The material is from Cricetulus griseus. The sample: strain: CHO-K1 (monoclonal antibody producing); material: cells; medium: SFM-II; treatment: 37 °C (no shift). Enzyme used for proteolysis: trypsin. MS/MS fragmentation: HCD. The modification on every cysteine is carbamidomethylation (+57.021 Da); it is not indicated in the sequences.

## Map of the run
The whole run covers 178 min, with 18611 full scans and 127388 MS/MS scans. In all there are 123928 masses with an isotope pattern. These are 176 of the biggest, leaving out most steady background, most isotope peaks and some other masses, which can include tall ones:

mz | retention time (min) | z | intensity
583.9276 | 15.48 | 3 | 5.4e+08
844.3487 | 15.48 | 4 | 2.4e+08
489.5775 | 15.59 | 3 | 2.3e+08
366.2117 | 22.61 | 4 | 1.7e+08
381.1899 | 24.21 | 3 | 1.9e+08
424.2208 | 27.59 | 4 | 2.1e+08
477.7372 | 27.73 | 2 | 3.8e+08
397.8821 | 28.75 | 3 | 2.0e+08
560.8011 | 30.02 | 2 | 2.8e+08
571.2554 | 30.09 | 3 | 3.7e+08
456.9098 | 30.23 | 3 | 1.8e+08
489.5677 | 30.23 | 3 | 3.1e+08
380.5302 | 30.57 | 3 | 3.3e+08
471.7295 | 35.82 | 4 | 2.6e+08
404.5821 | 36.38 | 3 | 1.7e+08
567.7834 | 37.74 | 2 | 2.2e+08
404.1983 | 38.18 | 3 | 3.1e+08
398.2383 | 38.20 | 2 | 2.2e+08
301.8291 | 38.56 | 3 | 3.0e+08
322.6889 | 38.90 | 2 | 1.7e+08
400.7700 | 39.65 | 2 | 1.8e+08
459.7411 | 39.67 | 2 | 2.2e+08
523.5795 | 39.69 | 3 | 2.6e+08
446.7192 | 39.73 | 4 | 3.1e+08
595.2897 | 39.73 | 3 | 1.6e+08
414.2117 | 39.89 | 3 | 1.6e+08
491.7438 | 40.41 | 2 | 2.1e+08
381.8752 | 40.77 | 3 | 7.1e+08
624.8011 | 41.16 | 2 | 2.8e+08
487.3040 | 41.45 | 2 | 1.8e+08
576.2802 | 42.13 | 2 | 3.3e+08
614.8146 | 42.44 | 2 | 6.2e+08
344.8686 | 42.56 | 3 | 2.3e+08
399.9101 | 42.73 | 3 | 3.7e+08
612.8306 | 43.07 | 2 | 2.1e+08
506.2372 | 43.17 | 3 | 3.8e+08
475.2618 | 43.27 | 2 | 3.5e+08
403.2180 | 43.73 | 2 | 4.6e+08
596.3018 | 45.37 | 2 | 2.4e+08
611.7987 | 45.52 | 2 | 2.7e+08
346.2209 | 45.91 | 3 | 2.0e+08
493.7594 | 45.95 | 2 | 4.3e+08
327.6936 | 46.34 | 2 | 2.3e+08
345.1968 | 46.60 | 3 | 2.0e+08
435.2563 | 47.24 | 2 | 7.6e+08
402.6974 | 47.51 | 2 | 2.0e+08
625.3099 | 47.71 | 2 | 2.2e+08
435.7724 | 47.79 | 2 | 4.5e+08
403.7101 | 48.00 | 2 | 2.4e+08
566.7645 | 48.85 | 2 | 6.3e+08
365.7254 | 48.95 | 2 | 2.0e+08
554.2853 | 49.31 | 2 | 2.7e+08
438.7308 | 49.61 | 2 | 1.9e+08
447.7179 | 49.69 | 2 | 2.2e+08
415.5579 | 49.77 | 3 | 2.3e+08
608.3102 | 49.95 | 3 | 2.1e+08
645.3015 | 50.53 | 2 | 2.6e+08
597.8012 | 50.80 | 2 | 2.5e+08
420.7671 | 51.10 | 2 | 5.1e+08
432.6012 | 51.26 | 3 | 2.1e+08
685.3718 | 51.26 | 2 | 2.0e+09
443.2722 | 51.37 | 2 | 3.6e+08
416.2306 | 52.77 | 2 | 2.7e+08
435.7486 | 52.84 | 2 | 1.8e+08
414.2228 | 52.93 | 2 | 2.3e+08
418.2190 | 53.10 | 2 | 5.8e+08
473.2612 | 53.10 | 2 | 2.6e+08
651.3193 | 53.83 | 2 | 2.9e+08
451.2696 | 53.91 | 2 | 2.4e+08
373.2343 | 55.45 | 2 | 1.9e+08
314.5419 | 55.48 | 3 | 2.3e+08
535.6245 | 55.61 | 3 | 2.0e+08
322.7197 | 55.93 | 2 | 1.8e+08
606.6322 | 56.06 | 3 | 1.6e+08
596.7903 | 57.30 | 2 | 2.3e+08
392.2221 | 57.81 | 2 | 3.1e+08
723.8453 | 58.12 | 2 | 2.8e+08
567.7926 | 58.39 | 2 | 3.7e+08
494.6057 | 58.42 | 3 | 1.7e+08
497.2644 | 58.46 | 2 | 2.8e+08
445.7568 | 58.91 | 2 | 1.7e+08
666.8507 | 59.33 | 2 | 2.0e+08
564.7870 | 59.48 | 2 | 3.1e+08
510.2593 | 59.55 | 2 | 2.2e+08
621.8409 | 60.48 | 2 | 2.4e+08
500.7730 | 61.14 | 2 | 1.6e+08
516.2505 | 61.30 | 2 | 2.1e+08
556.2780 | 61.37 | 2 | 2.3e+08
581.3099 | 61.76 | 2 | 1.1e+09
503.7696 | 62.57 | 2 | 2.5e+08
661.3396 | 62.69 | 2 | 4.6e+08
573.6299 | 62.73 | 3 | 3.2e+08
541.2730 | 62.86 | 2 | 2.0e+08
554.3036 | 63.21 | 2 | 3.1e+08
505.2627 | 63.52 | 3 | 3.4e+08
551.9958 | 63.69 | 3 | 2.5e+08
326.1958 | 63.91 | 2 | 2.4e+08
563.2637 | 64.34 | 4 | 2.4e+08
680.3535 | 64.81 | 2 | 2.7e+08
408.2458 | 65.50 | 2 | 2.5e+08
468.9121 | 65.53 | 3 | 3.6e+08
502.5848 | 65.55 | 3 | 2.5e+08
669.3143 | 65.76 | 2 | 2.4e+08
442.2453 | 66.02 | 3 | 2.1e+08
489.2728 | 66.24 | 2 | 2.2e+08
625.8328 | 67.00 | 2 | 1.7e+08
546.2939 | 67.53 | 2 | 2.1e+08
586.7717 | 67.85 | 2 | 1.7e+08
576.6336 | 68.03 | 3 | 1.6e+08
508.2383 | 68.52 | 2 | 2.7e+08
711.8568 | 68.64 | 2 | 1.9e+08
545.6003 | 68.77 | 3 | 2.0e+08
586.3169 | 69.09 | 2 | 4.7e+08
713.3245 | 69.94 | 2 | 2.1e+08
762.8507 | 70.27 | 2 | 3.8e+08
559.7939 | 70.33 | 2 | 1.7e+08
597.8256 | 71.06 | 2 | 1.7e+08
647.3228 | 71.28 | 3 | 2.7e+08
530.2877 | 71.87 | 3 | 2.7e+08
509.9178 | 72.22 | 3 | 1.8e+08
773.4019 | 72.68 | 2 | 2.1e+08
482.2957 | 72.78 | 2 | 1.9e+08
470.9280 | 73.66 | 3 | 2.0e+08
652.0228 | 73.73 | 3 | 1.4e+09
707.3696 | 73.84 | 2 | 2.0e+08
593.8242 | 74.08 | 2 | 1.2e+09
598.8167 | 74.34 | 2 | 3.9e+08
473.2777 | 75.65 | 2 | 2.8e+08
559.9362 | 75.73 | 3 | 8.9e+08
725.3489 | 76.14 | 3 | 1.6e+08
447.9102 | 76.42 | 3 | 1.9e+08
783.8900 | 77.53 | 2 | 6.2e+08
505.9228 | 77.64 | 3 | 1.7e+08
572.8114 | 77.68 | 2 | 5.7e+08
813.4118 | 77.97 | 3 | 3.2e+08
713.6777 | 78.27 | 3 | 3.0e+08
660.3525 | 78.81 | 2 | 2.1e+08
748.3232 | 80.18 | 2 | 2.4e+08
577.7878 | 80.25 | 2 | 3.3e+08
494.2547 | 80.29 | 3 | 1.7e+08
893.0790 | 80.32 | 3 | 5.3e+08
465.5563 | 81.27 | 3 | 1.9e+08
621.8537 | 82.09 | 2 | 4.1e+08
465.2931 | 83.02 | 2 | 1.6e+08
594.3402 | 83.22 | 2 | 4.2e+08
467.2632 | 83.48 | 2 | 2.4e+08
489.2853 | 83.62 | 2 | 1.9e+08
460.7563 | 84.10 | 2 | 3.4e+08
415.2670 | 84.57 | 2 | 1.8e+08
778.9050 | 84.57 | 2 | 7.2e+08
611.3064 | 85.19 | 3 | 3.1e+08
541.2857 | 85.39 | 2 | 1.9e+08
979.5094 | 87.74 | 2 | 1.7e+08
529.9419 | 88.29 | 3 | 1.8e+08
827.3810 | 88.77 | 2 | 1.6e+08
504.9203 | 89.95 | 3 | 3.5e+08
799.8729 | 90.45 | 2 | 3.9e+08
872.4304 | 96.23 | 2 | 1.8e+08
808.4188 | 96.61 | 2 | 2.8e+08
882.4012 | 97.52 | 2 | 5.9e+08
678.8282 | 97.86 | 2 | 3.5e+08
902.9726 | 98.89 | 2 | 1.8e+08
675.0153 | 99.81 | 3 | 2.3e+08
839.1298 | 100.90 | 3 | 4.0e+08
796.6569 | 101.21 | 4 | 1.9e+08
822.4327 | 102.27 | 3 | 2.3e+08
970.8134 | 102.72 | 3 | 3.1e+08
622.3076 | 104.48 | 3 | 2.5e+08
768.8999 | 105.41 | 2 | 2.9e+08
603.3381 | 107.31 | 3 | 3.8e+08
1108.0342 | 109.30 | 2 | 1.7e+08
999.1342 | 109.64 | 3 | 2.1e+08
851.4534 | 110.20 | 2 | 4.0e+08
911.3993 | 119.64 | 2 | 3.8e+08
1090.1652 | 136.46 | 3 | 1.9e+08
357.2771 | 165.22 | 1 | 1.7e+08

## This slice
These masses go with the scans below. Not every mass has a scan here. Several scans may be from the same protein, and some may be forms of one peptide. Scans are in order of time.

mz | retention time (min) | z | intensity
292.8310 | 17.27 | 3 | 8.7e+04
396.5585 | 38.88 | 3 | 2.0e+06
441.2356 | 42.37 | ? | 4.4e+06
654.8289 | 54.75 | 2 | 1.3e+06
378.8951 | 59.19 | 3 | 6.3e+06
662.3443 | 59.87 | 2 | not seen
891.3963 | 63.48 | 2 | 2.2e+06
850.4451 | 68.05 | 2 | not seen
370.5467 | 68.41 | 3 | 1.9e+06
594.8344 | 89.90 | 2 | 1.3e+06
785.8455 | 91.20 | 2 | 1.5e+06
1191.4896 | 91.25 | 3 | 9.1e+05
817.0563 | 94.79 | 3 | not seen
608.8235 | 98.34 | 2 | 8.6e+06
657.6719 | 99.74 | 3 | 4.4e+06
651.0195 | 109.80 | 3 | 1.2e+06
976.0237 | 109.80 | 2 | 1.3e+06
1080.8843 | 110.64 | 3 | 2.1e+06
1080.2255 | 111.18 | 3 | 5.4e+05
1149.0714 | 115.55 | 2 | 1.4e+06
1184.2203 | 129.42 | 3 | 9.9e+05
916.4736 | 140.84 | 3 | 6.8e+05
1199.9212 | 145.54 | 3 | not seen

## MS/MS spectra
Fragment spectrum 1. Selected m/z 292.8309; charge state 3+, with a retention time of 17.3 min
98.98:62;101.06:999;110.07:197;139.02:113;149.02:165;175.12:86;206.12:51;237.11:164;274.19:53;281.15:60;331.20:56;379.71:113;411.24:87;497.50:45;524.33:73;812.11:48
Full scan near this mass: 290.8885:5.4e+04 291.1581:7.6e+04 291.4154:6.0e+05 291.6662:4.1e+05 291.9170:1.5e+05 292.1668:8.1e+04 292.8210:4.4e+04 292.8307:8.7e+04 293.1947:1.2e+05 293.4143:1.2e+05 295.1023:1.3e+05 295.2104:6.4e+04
Peak labels: 110.07 imm(H) | 175.12 y1 | 206.12 y3^2 | 274.19 y2 | 331.20 y5^2 | 379.71 y6-17^2 | 411.24 y3 | 524.33 y4
First choice: TNHIHVR
Probability: 99%
Alternative assignments: none

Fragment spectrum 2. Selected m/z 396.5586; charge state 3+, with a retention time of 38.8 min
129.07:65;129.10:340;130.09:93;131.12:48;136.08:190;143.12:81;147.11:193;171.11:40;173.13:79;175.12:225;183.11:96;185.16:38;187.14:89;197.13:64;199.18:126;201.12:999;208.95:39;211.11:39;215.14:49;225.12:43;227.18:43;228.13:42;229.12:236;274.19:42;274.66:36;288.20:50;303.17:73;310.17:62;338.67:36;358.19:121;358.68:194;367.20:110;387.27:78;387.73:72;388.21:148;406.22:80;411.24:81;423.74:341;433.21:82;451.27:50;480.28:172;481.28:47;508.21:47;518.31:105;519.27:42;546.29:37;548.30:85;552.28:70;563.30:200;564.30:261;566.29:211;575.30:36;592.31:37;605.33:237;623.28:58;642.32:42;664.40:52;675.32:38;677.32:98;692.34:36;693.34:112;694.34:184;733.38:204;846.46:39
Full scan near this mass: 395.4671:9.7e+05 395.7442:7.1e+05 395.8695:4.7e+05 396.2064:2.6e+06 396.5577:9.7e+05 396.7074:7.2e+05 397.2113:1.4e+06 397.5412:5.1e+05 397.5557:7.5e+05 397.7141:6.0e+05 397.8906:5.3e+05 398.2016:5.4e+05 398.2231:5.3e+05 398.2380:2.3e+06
Peak labels: 175.12 y1 | 199.18 int. LI-28 | 201.12 a2 | 211.11 b2-18 | 227.18 int. LI | 229.12 b2 | 274.19 y2 | 274.66 y4^2 | 303.17 y5^2 | 358.68 y6-17^2 | 367.20 y6^2 | 411.24 y3 | 423.74 y7^2 | 480.28 y8^2 | 548.30 y4 | 605.33 y5 | 733.38 y6 | 846.46 y7
First choice: DLILQGHHVR
Probability: 99%
Alternative assignments: none

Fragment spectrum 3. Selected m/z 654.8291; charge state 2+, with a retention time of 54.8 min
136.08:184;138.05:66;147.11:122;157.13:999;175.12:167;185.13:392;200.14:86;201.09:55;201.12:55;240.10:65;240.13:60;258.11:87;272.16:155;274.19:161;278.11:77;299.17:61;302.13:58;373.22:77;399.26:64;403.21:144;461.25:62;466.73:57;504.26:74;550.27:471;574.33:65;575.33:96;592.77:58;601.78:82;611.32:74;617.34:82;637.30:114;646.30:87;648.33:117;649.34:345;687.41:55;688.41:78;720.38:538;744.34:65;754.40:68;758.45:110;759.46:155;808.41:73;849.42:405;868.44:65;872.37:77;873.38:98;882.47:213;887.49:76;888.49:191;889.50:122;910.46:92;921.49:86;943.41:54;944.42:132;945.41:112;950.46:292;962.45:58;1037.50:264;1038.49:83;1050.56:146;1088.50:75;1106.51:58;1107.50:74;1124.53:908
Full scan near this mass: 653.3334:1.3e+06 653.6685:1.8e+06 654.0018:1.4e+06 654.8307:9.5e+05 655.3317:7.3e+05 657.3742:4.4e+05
Peak labels: 157.13 a2 | 175.12 y1 | 185.13 b2 | 201.09 int. EA | 201.12 int. IS | 272.16 b3 | 302.13 int. TEA | 403.21 y3 | 466.73 y8-18^2 | 550.27 y4 | 649.34 y5 | 720.38 y6 | 849.42 y7 | 950.46 y8 | 1037.50 y9 | 1106.51 y10-18 | 1107.50 y10-17 | 1124.53 y10
First choice: AISSTEAVFNNR
Probability: 99%
Alternative assignments: none
Likely co-fragmented peptide: ERQEAEEAKEALLQASR, 3+, precursor 653.33. Ions: 461.25 y4 | 574.33 y5 | 687.41 y6 | 758.45 y7 | 872.37 b7 | 887.49 y8 | 943.41 b8

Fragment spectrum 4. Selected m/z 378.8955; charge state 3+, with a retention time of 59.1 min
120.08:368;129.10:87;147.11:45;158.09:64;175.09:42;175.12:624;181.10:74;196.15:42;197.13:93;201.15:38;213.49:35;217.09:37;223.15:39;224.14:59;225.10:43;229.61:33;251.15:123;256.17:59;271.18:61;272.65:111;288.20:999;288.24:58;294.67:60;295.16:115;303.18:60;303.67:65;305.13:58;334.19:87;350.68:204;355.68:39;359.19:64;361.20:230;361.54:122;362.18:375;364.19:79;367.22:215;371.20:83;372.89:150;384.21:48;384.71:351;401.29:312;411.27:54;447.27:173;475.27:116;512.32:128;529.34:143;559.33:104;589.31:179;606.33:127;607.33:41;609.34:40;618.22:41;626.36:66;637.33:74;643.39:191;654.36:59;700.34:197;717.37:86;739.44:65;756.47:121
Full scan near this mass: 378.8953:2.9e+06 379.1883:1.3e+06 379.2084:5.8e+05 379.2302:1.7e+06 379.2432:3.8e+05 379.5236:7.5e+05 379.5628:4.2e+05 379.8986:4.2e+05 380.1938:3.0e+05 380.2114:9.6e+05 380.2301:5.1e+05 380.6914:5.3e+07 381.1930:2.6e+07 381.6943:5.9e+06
Peak labels: 158.09 y1-17 | 175.12 y1 | 181.10 b3-18^2 | 223.15 int. LH-28 | 224.14 b2-18 | 251.15 int. LH | 271.18 y2-17 | 288.20 y2 | 294.67 b5-18^2 | 295.16 b5-17^2 | 303.67 b5^2 | 361.20 b3-18 | 362.18 b3-17 | 372.89 parent-18^3 | 401.29 y3 | 447.27 y7^2 | 475.27 b4-17 | 512.32 y4-17 | 529.34 y4 | 589.31 b5-17 | 606.33 b5 | 626.36 y5-17 | 643.39 y5 | 717.37 b6-17 | 739.44 y6-17 | 756.47 y6
First choice: QLHLNQLIR
Probability: 99%
Alternative assignments: none

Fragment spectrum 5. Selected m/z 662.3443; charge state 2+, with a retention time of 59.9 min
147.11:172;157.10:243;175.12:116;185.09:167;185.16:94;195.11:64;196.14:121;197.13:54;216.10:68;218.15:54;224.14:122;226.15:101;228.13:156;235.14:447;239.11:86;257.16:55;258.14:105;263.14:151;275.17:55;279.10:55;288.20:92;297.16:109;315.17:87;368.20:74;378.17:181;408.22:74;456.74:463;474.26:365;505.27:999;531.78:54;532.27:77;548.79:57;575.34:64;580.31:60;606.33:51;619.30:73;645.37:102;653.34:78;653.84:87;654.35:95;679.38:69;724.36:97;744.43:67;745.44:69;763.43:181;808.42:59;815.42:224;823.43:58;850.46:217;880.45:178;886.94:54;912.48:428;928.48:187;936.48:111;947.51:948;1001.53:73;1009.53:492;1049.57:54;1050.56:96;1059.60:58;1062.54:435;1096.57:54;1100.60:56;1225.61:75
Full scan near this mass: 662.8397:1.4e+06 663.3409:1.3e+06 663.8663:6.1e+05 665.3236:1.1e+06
Peak labels: 157.10 b2 | 175.12 y1 | 216.10 int. GAS | 228.13 b3 | 297.16 b4-18 | 315.17 b4 | 408.22 y7^2 | 456.74 y8^2 | 505.27 y9^2 | 532.27 y4 | 548.79 y10^2 | 606.33 b7 | 619.30 y5 | 653.34 parent-18^2 | 653.84 parent-17^2 | 815.42 y7 | 912.48 y8 | 1009.53 y9 | 1096.57 y10
First choice: VGASPPPVSELDR
Probability: 99%
Alternative assignments: none

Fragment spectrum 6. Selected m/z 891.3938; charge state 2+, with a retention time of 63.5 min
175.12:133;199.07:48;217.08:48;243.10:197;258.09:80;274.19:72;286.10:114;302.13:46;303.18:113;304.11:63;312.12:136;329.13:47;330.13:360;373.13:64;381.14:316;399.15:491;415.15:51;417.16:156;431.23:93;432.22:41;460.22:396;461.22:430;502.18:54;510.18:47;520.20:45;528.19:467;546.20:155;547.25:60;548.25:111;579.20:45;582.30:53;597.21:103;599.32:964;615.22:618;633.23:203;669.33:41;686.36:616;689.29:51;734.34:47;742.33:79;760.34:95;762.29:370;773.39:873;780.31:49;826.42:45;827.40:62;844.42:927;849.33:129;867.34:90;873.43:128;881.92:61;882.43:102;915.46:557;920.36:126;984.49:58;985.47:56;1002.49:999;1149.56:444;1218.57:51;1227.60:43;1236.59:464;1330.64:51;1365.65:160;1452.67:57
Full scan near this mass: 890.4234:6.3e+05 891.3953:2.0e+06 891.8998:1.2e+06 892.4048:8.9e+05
Peak labels: 175.12 y1 | 199.07 int. ES-18 | 217.08 int. ES | 243.10 b2 | 286.10 int. ESS-18 | 302.13 a3 | 303.18 y2 | 304.11 int. ESS | 312.12 b3-18 | 330.13 b3 | 399.15 b4-18 | 417.16 b4 | 431.23 y3 | 528.19 b5-18 | 546.20 b5 | 582.30 y5-17 | 599.32 y5 | 615.22 b6-18 | 633.23 b6 | 669.33 y6-17 | 686.36 y6 | 762.29 b7-18 | 773.39 y7 | 780.31 b7 | 826.42 y8-18 | 827.40 y8-17 | 844.42 y8 | 849.33 b8-18 | 867.34 b8 | 915.46 y9 | 920.36 b9-18 | 984.49 y10-18 | 985.47 y10-17 | 1002.49 y10 | 1149.56 y11 | 1218.57 y12-18 | 1236.59 y12 | 1365.65 y13 | 1452.67 y14
First choice: (+42.01)-AESSESFSAASSPAQQR
Probability: 99%
Alternative assignments: none

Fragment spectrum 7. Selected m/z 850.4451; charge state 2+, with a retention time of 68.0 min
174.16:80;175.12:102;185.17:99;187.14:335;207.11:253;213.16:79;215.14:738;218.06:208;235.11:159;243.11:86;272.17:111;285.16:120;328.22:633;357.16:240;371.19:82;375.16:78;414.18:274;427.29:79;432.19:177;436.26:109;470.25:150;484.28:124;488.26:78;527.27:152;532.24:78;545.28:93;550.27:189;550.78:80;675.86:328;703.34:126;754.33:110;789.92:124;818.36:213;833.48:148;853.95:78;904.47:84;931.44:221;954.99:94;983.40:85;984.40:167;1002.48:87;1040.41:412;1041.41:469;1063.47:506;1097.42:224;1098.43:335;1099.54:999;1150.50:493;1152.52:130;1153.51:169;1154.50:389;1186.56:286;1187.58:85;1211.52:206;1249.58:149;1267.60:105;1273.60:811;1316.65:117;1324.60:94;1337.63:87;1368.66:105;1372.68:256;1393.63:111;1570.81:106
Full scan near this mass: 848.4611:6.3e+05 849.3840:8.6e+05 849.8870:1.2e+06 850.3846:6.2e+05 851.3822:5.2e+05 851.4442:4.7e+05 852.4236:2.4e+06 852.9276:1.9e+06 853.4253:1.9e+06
Peak labels: 187.14 a2 | 215.14 b2 | 328.22 b3 | 371.19 int. VSSP | 427.29 b4 | 550.27 y10^2 | 703.34 y6 | 818.36 y7 | 931.44 y8 | 1002.48 y9 | 1099.54 y10 | 1186.56 y11 | 1273.60 y12 | 1372.68 y13
First choice: TLLVSSPAIDNNEAQK
Probability: 99%
Alternative assignments: none

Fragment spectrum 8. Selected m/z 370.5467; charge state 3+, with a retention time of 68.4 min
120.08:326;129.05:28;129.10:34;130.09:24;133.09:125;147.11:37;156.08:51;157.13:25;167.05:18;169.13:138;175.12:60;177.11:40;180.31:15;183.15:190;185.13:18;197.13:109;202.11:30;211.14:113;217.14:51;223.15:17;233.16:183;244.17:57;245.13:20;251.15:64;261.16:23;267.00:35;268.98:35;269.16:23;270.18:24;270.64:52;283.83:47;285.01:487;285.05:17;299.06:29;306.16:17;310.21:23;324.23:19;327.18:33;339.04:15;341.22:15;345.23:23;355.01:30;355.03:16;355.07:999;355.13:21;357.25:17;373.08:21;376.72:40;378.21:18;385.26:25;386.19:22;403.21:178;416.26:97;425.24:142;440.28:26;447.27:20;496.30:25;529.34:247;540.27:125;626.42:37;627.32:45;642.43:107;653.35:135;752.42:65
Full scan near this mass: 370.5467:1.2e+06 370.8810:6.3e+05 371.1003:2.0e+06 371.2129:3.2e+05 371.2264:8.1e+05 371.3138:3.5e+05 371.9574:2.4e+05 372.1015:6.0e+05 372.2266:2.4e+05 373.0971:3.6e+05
Peak labels: 120.08 imm(F) | 175.12 y1 | 202.11 y3^2 | 233.16 a2 | 261.16 b2 | 270.64 y4^2 | 283.83 y7^3 | 306.16 y2 | 310.21 int. PVL | 327.18 y5^2 | 376.72 y6^2 | 386.19 y3-17 | 403.21 y3 | 425.24 y7^2 | 447.27 int. PVLH | 540.27 y4 | 653.35 y5 | 752.42 y6
First choice: LFPVLHPMR
Probability: 99%
Alternative assignments: none

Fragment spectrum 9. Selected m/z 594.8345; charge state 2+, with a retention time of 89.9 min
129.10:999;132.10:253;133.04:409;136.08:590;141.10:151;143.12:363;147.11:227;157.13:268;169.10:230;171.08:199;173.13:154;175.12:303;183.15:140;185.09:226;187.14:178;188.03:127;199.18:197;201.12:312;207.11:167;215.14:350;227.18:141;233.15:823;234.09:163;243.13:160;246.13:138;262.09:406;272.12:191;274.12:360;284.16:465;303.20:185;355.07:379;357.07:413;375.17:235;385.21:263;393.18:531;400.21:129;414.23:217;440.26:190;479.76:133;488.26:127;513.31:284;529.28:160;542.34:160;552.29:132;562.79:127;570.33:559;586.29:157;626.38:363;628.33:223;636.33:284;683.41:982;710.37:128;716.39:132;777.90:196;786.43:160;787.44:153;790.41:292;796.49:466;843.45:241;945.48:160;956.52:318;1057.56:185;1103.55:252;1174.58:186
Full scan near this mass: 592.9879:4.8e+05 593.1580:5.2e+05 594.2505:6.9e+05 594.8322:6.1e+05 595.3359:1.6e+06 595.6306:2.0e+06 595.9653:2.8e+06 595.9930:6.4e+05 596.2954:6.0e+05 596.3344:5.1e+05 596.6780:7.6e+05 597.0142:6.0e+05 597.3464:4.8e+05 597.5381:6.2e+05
Peak labels: 132.10 y1 | 133.04 imm(C(cam)) | 143.12 a2 | 215.14 y2-18 | 233.15 y2 | 272.12 int. DGV | 375.17 y3-18 | 385.21 int. DGVI | 393.18 y3 | 414.23 b4 | 488.26 y4-18 | 529.28 b10^2 | 570.33 b6 | 683.41 b7 | 796.49 b8 | 956.52 b9 | 1057.56 b10
First choice: GLKDGVILCTL
Probability: 99%
Alternative assignments: none

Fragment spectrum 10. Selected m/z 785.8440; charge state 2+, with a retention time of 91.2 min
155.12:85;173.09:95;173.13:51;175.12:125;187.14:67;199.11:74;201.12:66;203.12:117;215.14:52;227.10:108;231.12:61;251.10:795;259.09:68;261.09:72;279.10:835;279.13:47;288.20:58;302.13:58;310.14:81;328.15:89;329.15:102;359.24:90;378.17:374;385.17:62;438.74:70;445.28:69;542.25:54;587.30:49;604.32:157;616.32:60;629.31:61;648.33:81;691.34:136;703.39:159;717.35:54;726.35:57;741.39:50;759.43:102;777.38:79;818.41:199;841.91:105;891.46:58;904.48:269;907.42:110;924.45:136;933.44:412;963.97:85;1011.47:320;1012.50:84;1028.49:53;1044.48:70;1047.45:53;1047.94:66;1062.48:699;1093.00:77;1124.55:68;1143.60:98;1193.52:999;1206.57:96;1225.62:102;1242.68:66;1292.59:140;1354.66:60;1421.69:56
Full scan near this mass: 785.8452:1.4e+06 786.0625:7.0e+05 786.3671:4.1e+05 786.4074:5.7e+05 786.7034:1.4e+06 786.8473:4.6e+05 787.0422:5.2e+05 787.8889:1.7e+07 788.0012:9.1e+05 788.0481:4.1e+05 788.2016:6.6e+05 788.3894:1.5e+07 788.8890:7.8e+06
Peak labels: 175.12 y1 | 203.12 int. VM-28 | 231.12 int. VM | 251.10 a2 | 261.09 b2-18 | 279.10 b2 | 288.20 y2 | 359.24 y3 | 378.17 b3 | 587.30 y5-17 | 604.32 y5 | 703.39 y6 | 818.41 y7 | 933.44 y8 | 1044.48 y9-18 | 1062.48 y9 | 1193.52 y10 | 1292.59 y11
First choice: DYVMEDDVNMAIR
Probability: 99%
Alternative assignments: none

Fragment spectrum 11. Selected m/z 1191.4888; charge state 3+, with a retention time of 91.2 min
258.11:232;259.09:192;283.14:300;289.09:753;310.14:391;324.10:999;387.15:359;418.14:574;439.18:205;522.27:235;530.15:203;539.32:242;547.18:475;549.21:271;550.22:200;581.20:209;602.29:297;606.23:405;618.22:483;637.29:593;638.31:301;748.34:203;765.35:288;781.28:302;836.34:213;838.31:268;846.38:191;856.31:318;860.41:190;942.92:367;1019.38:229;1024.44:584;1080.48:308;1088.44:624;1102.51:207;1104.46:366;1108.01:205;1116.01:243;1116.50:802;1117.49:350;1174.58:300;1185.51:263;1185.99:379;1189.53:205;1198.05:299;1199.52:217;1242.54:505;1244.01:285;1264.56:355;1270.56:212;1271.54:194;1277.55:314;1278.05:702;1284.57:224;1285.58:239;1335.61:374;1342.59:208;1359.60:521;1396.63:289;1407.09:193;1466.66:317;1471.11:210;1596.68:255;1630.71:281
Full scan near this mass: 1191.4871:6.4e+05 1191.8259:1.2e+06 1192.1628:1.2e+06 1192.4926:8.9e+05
Peak labels: 258.11 int. AAD | 283.14 int. PQG | 310.14 y3 | 324.10 b2 | 387.15 int. QEE | 418.14 int. CQE | 439.18 y4 | 522.27 int. PQGPAA | 547.18 int. CQEE | 550.22 y5-18 | 581.20 int. YCQE | 606.23 b5 | 838.31 y7-18 | 856.31 y7 | 1019.38 y8 | 1088.44 b11 | 1185.51 b12 | 1277.55 b26^2 | 1278.05 b26^2 13C | 1284.57 b13 | 1285.58 b13 13C
First choice: YCPQGPAADGAPVSGDGHGEGPEYLAYCQEEAGY
Probability: 90%
Alternative assignments: none

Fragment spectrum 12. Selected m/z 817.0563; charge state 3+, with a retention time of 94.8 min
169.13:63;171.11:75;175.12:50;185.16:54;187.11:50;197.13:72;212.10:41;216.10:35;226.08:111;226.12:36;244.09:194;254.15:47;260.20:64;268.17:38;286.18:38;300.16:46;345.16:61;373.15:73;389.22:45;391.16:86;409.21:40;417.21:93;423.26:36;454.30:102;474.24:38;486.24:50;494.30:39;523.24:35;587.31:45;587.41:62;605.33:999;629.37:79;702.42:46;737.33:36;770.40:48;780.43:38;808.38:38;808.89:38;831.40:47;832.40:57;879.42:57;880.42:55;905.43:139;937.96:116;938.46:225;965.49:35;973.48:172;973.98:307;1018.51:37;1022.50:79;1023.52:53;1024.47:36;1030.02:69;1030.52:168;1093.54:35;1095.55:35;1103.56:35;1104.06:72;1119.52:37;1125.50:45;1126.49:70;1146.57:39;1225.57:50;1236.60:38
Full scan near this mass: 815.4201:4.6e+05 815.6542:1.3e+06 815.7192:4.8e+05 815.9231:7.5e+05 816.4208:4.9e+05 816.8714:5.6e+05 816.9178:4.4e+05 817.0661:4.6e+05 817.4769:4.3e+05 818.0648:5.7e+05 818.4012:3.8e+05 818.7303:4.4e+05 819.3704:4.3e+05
Peak labels: 216.10 a2 | 226.08 b2-18 | 244.09 b2 | 260.20 y2 | 373.15 b3-18 | 389.22 int. FLAG | 391.16 b3 | 423.26 y3 | 474.24 y9-18^2 | 486.24 b4-18 | 494.30 y4 | 770.40 b7-18 | 831.40 y16^2 | 937.96 y18^2 | 938.46 y18^2 13C | 965.49 y9 | 973.48 y19^2 | 973.98 y19^2 13C | 1022.50 y10 | 1030.02 y20^2 | 1030.52 y20^2 13C | 1093.54 b10-18 | 1103.56 y21^2 | 1104.06 y21^2 13C | 1225.57 b11-17
First choice: ENFLAGRPPEMGQGDADVAAYLK
Probability: 90%
Alternative assignments: none

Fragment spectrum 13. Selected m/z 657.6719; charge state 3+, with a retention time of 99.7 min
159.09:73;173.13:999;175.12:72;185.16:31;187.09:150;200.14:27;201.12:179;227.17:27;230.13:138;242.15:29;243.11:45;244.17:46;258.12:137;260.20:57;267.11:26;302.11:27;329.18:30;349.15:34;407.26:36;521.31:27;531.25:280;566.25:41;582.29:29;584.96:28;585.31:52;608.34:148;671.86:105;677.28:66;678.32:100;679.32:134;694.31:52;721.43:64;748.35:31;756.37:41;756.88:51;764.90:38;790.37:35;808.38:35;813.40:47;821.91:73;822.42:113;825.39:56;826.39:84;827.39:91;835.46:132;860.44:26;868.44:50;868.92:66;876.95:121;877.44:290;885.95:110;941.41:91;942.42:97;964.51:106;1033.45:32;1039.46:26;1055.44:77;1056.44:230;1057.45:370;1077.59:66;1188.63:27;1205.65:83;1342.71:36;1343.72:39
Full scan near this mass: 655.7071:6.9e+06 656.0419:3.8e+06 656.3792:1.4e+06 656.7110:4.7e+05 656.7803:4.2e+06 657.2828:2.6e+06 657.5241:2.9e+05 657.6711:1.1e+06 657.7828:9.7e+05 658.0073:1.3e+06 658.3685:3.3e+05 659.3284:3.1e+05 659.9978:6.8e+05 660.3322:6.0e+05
Peak labels: 159.09 imm(W) | 173.13 a2 | 201.12 b2 | 242.15 int. LQ | 243.11 int. QN | 260.20 y2 | 329.18 b3 | 349.15 int. SNF | 407.26 y3 | 521.31 y4 | 566.25 int. QNWH | 608.34 y5 | 671.86 y11^2 | 721.43 y6 | 748.35 b6-18 | 764.90 y12^2 | 813.40 y13-17^2 | 821.91 y13^2 | 822.42 y13^2 13C | 835.46 y7 | 876.95 y14-18^2 | 877.44 y14-17^2 | 885.95 y14^2 | 964.51 y8 | 1077.59 y9 | 1188.63 y10-17 | 1205.65 y10 | 1342.71 y11 | 1343.72 y11 13C
First choice: SLQNWHQLENLSNFIK
Probability: 99%
Alternative assignments: none
Likely co-fragmented peptide: AWDDFFPGSDR, 2+, precursor 656.78. Ions: 175.12 y1 | 258.12 b2 | 531.25 y5 | 678.32 y6 | 825.39 y7 | 1055.44 y9

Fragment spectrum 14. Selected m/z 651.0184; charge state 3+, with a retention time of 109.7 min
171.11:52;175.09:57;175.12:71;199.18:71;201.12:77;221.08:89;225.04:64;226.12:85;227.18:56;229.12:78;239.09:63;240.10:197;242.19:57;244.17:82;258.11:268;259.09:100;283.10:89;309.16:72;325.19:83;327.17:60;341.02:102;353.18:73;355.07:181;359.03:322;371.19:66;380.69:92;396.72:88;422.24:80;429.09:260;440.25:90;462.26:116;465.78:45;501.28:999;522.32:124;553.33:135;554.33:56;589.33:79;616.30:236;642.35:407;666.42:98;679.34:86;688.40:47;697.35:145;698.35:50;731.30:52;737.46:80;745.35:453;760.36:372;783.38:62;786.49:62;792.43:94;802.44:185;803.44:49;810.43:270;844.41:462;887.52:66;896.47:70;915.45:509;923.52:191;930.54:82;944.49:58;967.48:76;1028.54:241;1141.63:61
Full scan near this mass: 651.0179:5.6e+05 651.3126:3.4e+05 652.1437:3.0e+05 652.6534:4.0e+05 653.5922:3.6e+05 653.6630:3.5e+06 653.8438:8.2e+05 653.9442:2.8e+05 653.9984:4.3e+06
Peak labels: 171.11 int. AV | 175.12 y1 | 199.18 int. LL-28 | 201.12 int. VE-28 | 226.12 int. PQ | 227.18 int. LL | 229.12 int. VE | 240.10 b2-18 | 258.11 b2 | 309.16 int. PQT-18 | 327.17 int. PQT | 353.18 b3-18 | 371.19 b3 | 440.25 int. PAGTL | 501.28 y4 | 553.33 int. PAGTLL | 616.30 y5 | 679.34 b7-18 | 697.35 b7 | 745.35 y6 | 792.43 b8-18 | 810.43 b8 | 844.41 y7 | 915.45 y8 | 923.52 b9 | 1028.54 y9 | 1141.63 y10
First choice: EQIPAGTLLLAVEDPQTR
Probability: 99%
Alternative assignments: none

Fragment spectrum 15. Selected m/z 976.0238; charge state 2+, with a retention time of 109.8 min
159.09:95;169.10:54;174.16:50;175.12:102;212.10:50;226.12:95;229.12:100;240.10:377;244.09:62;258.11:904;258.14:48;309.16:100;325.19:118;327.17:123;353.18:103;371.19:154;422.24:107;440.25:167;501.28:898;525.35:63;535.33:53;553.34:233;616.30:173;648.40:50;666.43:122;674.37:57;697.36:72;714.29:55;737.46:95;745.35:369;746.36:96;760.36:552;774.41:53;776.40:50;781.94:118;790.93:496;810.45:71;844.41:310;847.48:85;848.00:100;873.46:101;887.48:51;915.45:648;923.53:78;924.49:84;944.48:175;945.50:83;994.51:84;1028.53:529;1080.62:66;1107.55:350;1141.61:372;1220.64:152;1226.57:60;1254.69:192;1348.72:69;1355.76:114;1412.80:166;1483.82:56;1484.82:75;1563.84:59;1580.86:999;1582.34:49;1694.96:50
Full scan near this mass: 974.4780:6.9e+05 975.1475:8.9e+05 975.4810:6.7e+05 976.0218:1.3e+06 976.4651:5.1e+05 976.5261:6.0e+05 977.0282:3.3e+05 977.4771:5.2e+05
Same neutral mass as scan 14, in a different charge state and at about the same time. Shared peaks include scan 14's y1, y4, y5, y6, y7, y8, y9 and y10.
Peak labels: 169.10 int. PA | 175.12 y1 | 226.12 int. PQ | 229.12 int. VE | 240.10 b2-18 | 258.11 b2 | 353.18 b3-18 | 371.19 b3 | 440.25 int. PAGTL | 501.28 y4 | 553.34 int. PAGTLL | 616.30 y5 | 697.36 b7 | 745.35 y6 | 781.94 y15-18^2 | 790.93 y15^2 | 810.45 b8 | 844.41 y7 | 847.48 y16^2 | 915.45 y8 | 923.53 b9 | 1028.53 y9 | 1141.61 y10 | 1254.69 y11 | 1355.76 y12 | 1412.80 y13 | 1483.82 y14 | 1484.82 y14 13C | 1563.84 y15-17 | 1580.86 y15
First choice: EQIPAGTLLLAVEDPQTR
Probability: 99%
Alternative assignments: none

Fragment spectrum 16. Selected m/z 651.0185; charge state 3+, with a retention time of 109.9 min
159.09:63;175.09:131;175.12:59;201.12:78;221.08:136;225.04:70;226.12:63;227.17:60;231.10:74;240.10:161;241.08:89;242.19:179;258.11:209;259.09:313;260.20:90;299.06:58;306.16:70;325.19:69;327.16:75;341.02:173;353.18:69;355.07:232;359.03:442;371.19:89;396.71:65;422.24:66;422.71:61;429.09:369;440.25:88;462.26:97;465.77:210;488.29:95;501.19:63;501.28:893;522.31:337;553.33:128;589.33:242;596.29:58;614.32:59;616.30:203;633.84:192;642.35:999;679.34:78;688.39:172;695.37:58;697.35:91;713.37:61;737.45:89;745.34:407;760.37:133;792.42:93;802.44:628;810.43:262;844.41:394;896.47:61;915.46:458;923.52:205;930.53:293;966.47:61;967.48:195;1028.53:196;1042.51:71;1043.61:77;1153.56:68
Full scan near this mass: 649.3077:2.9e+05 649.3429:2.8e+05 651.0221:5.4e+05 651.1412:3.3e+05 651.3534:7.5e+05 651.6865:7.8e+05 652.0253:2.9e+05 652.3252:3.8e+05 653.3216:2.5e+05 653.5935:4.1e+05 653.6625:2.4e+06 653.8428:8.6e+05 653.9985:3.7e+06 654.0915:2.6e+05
The same precursor as scan 14 and at about the same time. Shared peaks include that scan's b9, y1, y4, y5, y6, y7, y8 and y9.
Peak labels: 175.12 y1 | 226.12 int. PAG | 240.10 b2-18 | 241.08 b2-17 | 258.11 b2 | 327.16 int. PQT | 353.18 b3-18 | 371.19 b3 | 422.71 y7^2 | 440.25 int. PAGTL | 501.28 y4 | 553.33 int. PAGTLL | 616.30 y5 | 679.34 b7-18 | 697.35 b7 | 745.34 y6 | 792.42 b8-18 | 810.43 b8 | 844.41 y7 | 915.46 y8 | 923.52 b9 | 1028.53 y9
First choice: EQIPAGTLLLAVEDPQTR
Probability: 99%
Alternative assignments: none

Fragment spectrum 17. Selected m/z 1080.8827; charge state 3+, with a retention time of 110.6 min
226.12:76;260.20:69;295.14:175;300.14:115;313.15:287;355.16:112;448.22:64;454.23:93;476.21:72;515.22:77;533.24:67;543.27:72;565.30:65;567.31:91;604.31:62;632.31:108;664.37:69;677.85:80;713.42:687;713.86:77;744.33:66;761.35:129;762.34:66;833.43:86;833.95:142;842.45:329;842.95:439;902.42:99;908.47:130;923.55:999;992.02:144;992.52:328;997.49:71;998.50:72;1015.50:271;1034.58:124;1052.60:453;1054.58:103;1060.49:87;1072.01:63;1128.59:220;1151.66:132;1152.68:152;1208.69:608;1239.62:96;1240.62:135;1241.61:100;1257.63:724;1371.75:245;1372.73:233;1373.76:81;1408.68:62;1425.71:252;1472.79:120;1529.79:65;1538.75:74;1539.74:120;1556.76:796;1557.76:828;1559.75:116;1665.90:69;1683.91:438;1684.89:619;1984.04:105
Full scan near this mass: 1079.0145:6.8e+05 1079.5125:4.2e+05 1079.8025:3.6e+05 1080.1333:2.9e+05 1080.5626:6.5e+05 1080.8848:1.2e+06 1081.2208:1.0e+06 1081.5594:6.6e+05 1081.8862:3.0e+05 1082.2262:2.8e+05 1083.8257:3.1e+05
Peak labels: 226.12 b2-18 | 260.20 y2 | 295.14 int. PNT-18 | 300.14 int. PAM | 313.15 int. PNT | 355.16 b3-18 | 454.23 int. PQEV | 476.21 int. PNTY | 533.24 int. PNTYG | 543.27 b5 | 565.30 int. PLPQE | 567.31 int. PQEVL | 632.31 int. PNTYGV | 664.37 int. PLPQEV | 677.85 b13^2 | 713.42 y6 | 833.43 y15-18^2 | 833.95 y15-17^2 | 842.45 y15^2 | 842.95 y15^2 13C | 902.42 b9 | 923.55 y8 | 992.02 y18^2 | 992.52 y18^2 13C | 997.49 b10-18 | 998.50 b10-18 13C | 1015.50 b10 | 1034.58 y9-18 | 1052.60 y9 | 1128.59 b11 | 1151.66 y10 | 1152.68 y10 13C | 1208.69 y11 | 1239.62 b12-18 | 1240.62 b12-18 13C | 1257.63 b12 | 1371.75 y12 | 1408.68 b14-17 | 1425.71 b14 | 1472.79 y13 | 1538.75 b15-18 | 1539.74 b15-17 | 1556.76 b15 | 1557.76 b15 13C | 1665.90 y15-18 | 1683.91 y15
First choice: KDEGLTNGSILEPAMPNTYGVEPLPQEVLK picked at isotope +1
Probability: 70%
Alternative assignments: KDEGLTNGSILEPAMPN(+0.98)TYGVEPLPQEVLK (confidence 15%)
Either deamidation, or the instrument picked a heavier isotope.

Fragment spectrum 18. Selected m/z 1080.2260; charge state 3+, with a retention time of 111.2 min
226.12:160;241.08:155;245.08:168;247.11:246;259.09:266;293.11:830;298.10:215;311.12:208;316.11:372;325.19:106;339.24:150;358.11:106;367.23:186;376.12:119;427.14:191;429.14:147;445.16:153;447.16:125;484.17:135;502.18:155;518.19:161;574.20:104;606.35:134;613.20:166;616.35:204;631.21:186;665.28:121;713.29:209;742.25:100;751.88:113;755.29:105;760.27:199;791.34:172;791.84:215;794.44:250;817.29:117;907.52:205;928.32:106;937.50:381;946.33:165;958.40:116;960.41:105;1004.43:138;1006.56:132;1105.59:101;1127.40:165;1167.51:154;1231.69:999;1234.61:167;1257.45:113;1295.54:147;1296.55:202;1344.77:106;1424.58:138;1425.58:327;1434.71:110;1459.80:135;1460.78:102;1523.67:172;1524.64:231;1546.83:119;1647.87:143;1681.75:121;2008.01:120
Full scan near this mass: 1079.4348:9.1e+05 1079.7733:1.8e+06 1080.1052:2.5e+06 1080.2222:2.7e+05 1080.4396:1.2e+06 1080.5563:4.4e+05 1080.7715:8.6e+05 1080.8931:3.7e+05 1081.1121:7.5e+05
Peak labels: 325.19 int. PQV | 339.24 a4 | 367.23 b4 | 606.35 y6 | 616.35 y12^2 | 794.44 y8 | 907.52 y9 | 937.50 b10 | 1105.59 b12 | 1231.69 y12 | 1234.61 b13 | 1344.77 y13 | 1459.80 y14 | 1546.83 y15 | 1647.87 y16 | 2008.01 b21
First choice: LGPVPSGTVEPAEAQSATSDLPQVLSTSTGLTK
Probability: 90%
Alternative assignments: none
Likely co-fragmented peptide: EDMAALEKDYEEVGVDSVEGEGEEEGEEY, 3+, precursor 1079.44. Ions: 245.08 b2 | 311.12 y2 | 376.12 b3 | 447.16 b4 | 518.19 b5 | 1127.40 y10 | 1295.54 b11

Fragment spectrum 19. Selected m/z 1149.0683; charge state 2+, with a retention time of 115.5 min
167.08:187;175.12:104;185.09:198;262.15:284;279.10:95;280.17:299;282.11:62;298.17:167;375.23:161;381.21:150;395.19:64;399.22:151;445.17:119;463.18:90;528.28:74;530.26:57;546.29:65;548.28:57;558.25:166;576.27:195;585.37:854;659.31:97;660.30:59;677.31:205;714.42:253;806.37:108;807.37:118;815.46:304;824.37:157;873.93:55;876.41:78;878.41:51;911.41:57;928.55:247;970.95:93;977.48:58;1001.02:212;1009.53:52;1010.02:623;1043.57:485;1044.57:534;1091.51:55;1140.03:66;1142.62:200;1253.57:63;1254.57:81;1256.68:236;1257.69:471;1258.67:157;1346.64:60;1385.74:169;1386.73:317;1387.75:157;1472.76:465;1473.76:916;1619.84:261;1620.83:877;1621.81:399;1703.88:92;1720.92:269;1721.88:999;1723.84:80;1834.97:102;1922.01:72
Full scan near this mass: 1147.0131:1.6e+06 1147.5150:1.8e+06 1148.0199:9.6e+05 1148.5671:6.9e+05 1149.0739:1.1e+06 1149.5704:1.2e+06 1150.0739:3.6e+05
Peak labels: 167.08 int. PS-18 | 175.12 y1 | 185.09 int. PS | 262.15 y2 | 279.10 b2 | 280.17 int. PSL-18 | 298.17 int. PSL | 375.23 y3 | 399.22 int. PSLT | 445.17 b4-18 | 463.18 b4 | 558.25 b5-18 | 576.27 b5 | 585.37 y5 | 659.31 b6-18 | 677.31 b6 | 714.42 y6 | 806.37 b7-18 | 807.37 b7-18 13C | 815.46 y7 | 824.37 b7 | 911.41 b8 | 928.55 y8 | 1001.02 y18-17^2 | 1009.53 y18^2 | 1010.02 y18^2 13C | 1043.57 y9 | 1044.57 y9 13C | 1253.57 b11 | 1254.57 b11 13C | 1256.68 y11 | 1257.69 y11 13C | 1385.74 y12 | 1472.76 y13 | 1473.76 y13 13C | 1619.84 y14
First choice: YDPSLTFSENVDLTEPIISR picked at isotope +1
Probability: 80%
Alternative assignments: YDPSLTFSEN(+0.98)VDLTEPIISR (confidence 5%)
Either deamidation, or the instrument picked a heavier isotope.

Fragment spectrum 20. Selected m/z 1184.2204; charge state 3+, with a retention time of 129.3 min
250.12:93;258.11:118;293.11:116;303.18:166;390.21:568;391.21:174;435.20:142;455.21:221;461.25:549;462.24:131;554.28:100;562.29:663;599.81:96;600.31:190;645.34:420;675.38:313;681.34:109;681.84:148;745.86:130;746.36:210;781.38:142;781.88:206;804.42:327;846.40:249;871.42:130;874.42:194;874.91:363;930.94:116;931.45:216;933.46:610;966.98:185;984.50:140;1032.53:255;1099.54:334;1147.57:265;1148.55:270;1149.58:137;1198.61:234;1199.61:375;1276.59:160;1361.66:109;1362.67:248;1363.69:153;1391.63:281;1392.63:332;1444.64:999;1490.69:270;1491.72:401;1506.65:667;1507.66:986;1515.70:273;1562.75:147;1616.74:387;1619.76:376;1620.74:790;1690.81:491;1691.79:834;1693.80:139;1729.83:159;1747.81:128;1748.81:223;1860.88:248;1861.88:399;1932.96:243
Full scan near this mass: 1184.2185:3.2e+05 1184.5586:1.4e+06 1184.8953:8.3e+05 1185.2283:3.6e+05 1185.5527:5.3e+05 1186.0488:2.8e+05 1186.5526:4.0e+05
Peak labels: 258.11 int. AEG | 293.11 int. YE | 303.18 y2 | 390.21 y3 | 435.20 b3 | 455.21 int. PELD | 461.25 y4 | 562.29 y5 | 599.81 b10^2 | 645.34 b5 | 675.38 y6 | 681.34 b11^2 | 681.84 b11^2 13C | 745.86 b12^2 | 746.36 b12^2 13C | 781.38 b13^2 | 781.88 b13^2 13C | 804.42 y7 | 871.42 b7 | 874.42 b15^2 | 874.91 b15^2 13C | 930.94 b16^2 | 931.45 b16^2 13C | 933.46 y8 | 984.50 b8 | 1032.53 y9 | 1099.54 b9 | 1147.57 y10 | 1198.61 b10 | 1276.59 y11 | 1361.66 b11 | 1391.63 y12 | 1392.63 y12 13C | 1490.69 b12 | 1506.65 y13 | 1507.66 y13 13C | 1619.76 y14 | 1690.81 b14 | 1729.83 b15-18 | 1747.81 b15 | 1748.81 b15 13C | 1860.88 b16 | 1861.88 b16 13C
First choice: DYRPIPELDVYEAEGLALDDEDVEELTASQR
Probability: 99%
Alternative assignments: none

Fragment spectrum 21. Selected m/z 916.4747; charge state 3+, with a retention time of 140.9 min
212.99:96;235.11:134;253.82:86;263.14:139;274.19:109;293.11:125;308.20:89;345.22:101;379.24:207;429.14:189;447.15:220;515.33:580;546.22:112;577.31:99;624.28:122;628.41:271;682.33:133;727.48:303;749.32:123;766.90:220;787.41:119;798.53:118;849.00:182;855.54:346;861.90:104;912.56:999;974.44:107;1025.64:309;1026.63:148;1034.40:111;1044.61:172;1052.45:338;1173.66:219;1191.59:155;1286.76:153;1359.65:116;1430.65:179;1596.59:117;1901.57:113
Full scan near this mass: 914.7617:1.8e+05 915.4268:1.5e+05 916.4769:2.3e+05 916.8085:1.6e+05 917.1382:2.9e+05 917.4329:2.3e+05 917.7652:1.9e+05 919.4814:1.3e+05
Peak labels: 235.11 int. FS | 274.19 y2 | 293.11 int. YE | 308.20 int. PPI | 345.22 y3 | 379.24 int. PPIA | 515.33 y5 | 628.41 y6 | 727.48 y7 | 749.32 b7 | 798.53 y8 | 855.54 y9 | 912.56 y10 | 1025.64 y11 | 1034.40 b10-18 | 1052.45 b10 | 1430.65 b14
First choice: VDFSGGWSDTPPIAYELGGAVLGLAVR
Probability: 90%
Alternative assignments: none

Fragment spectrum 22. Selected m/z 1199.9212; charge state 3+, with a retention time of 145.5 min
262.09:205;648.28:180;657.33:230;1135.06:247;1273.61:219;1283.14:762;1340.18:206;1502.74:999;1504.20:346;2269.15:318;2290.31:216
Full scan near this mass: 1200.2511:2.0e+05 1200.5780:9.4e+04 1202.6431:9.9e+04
Peak labels: 262.09 int. TC | 1135.06 y19^2 | 1273.61 y10 | 1283.14 y22^2 | 1340.18 y23^2 | 1502.74 y26^2 | 2269.15 y19
First choice: AFTCLPVENPQAPVEALVCNLDCLLDIMTHR picked at isotope +1
Probability: 60%
Alternative assignments: none

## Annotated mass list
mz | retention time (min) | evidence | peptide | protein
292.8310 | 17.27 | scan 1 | TNHIHVR | Mcm2
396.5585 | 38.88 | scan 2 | DLILQGHHVR | Fcsk
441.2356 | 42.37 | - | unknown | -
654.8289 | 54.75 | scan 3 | AISSTEAVFNNR | Rbm26
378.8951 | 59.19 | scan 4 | QLHLNQLIR | Mcm2
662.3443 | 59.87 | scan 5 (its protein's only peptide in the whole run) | VGASPPPVSELDR | Tmem160 (rests on one peptide)
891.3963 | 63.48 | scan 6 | (+42.01)-AESSESFSAASSPAQQR | Mcm2
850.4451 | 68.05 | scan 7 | TLLVSSPAIDNNEAQK | Rbm26
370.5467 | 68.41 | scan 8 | LFPVLHPMR | Fcsk
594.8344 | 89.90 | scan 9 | GLKDGVILCTL | Cnn2
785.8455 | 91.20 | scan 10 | DYVMEDDVNMAIR | Mcm2
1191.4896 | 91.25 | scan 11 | YCPQGPAADGAPVSGDGHGEGPEYLAYCQEEAGY | Cnn2
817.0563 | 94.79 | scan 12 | ENFLAGRPPEMGQGDADVAAYLK | Fcsk
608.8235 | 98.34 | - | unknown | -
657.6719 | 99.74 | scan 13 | SLQNWHQLENLSNFIK | Cnn2
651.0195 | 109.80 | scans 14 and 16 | EQIPAGTLLLAVEDPQTR | Fcsk
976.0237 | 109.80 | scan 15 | EQIPAGTLLLAVEDPQTR | Fcsk
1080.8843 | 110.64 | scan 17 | KDEGLTNGSILEPAMPNTYGVEPLPQEVLK picked at isotope +1 (uncertain) | Mcm2
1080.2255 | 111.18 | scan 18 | LGPVPSGTVEPAEAQSATSDLPQVLSTSTGLTK | a variant or close relative of Rbm26
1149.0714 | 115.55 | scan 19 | YDPSLTFSENVDLTEPIISR picked at isotope +1 (uncertain) | Mcm2
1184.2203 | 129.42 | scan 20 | DYRPIPELDVYEAEGLALDDEDVEELTASQR | Mcm2
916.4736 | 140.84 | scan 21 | VDFSGGWSDTPPIAYELGGAVLGLAVR | Fcsk
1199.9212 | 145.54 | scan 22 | AFTCLPVENPQAPVEALVCNLDCLLDIMTHR picked at isotope +1 (uncertain) | Fcsk, if the peptide is right

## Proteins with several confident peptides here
- Scans 1, 4, 6, 10, 17, 19 and 20: 7 peptides of DNA replication licensing factor MCM2 (Mcm2, G3H7V9). These scans cover residues 2-18, 81-111, 279-285, 300-308, 638-657, 693-722 and 785-797 of its 905 residues.
- Scans 2, 8, 12, 14, 15, 16 and 21: 5 peptides of L-fucose kinase (Fcsk, A0A8C2QQ86). These scans cover residues 36-53, 279-301, 419-428, 490-498 and 715-741 of its 1090 residues. Scan 22 may belong here too.
- Scans 3, 7 and 18: 3 peptides of RNA-binding protein 26 (Rbm26, A0A9J7JAC0) or of its close relatives.
- Scans 9, 11 and 13: 3 peptides of Calponin (Cnn2, A0A8C2LX15). These scans cover residues 53-63, 78-93 and 273-306 of its 306 residues.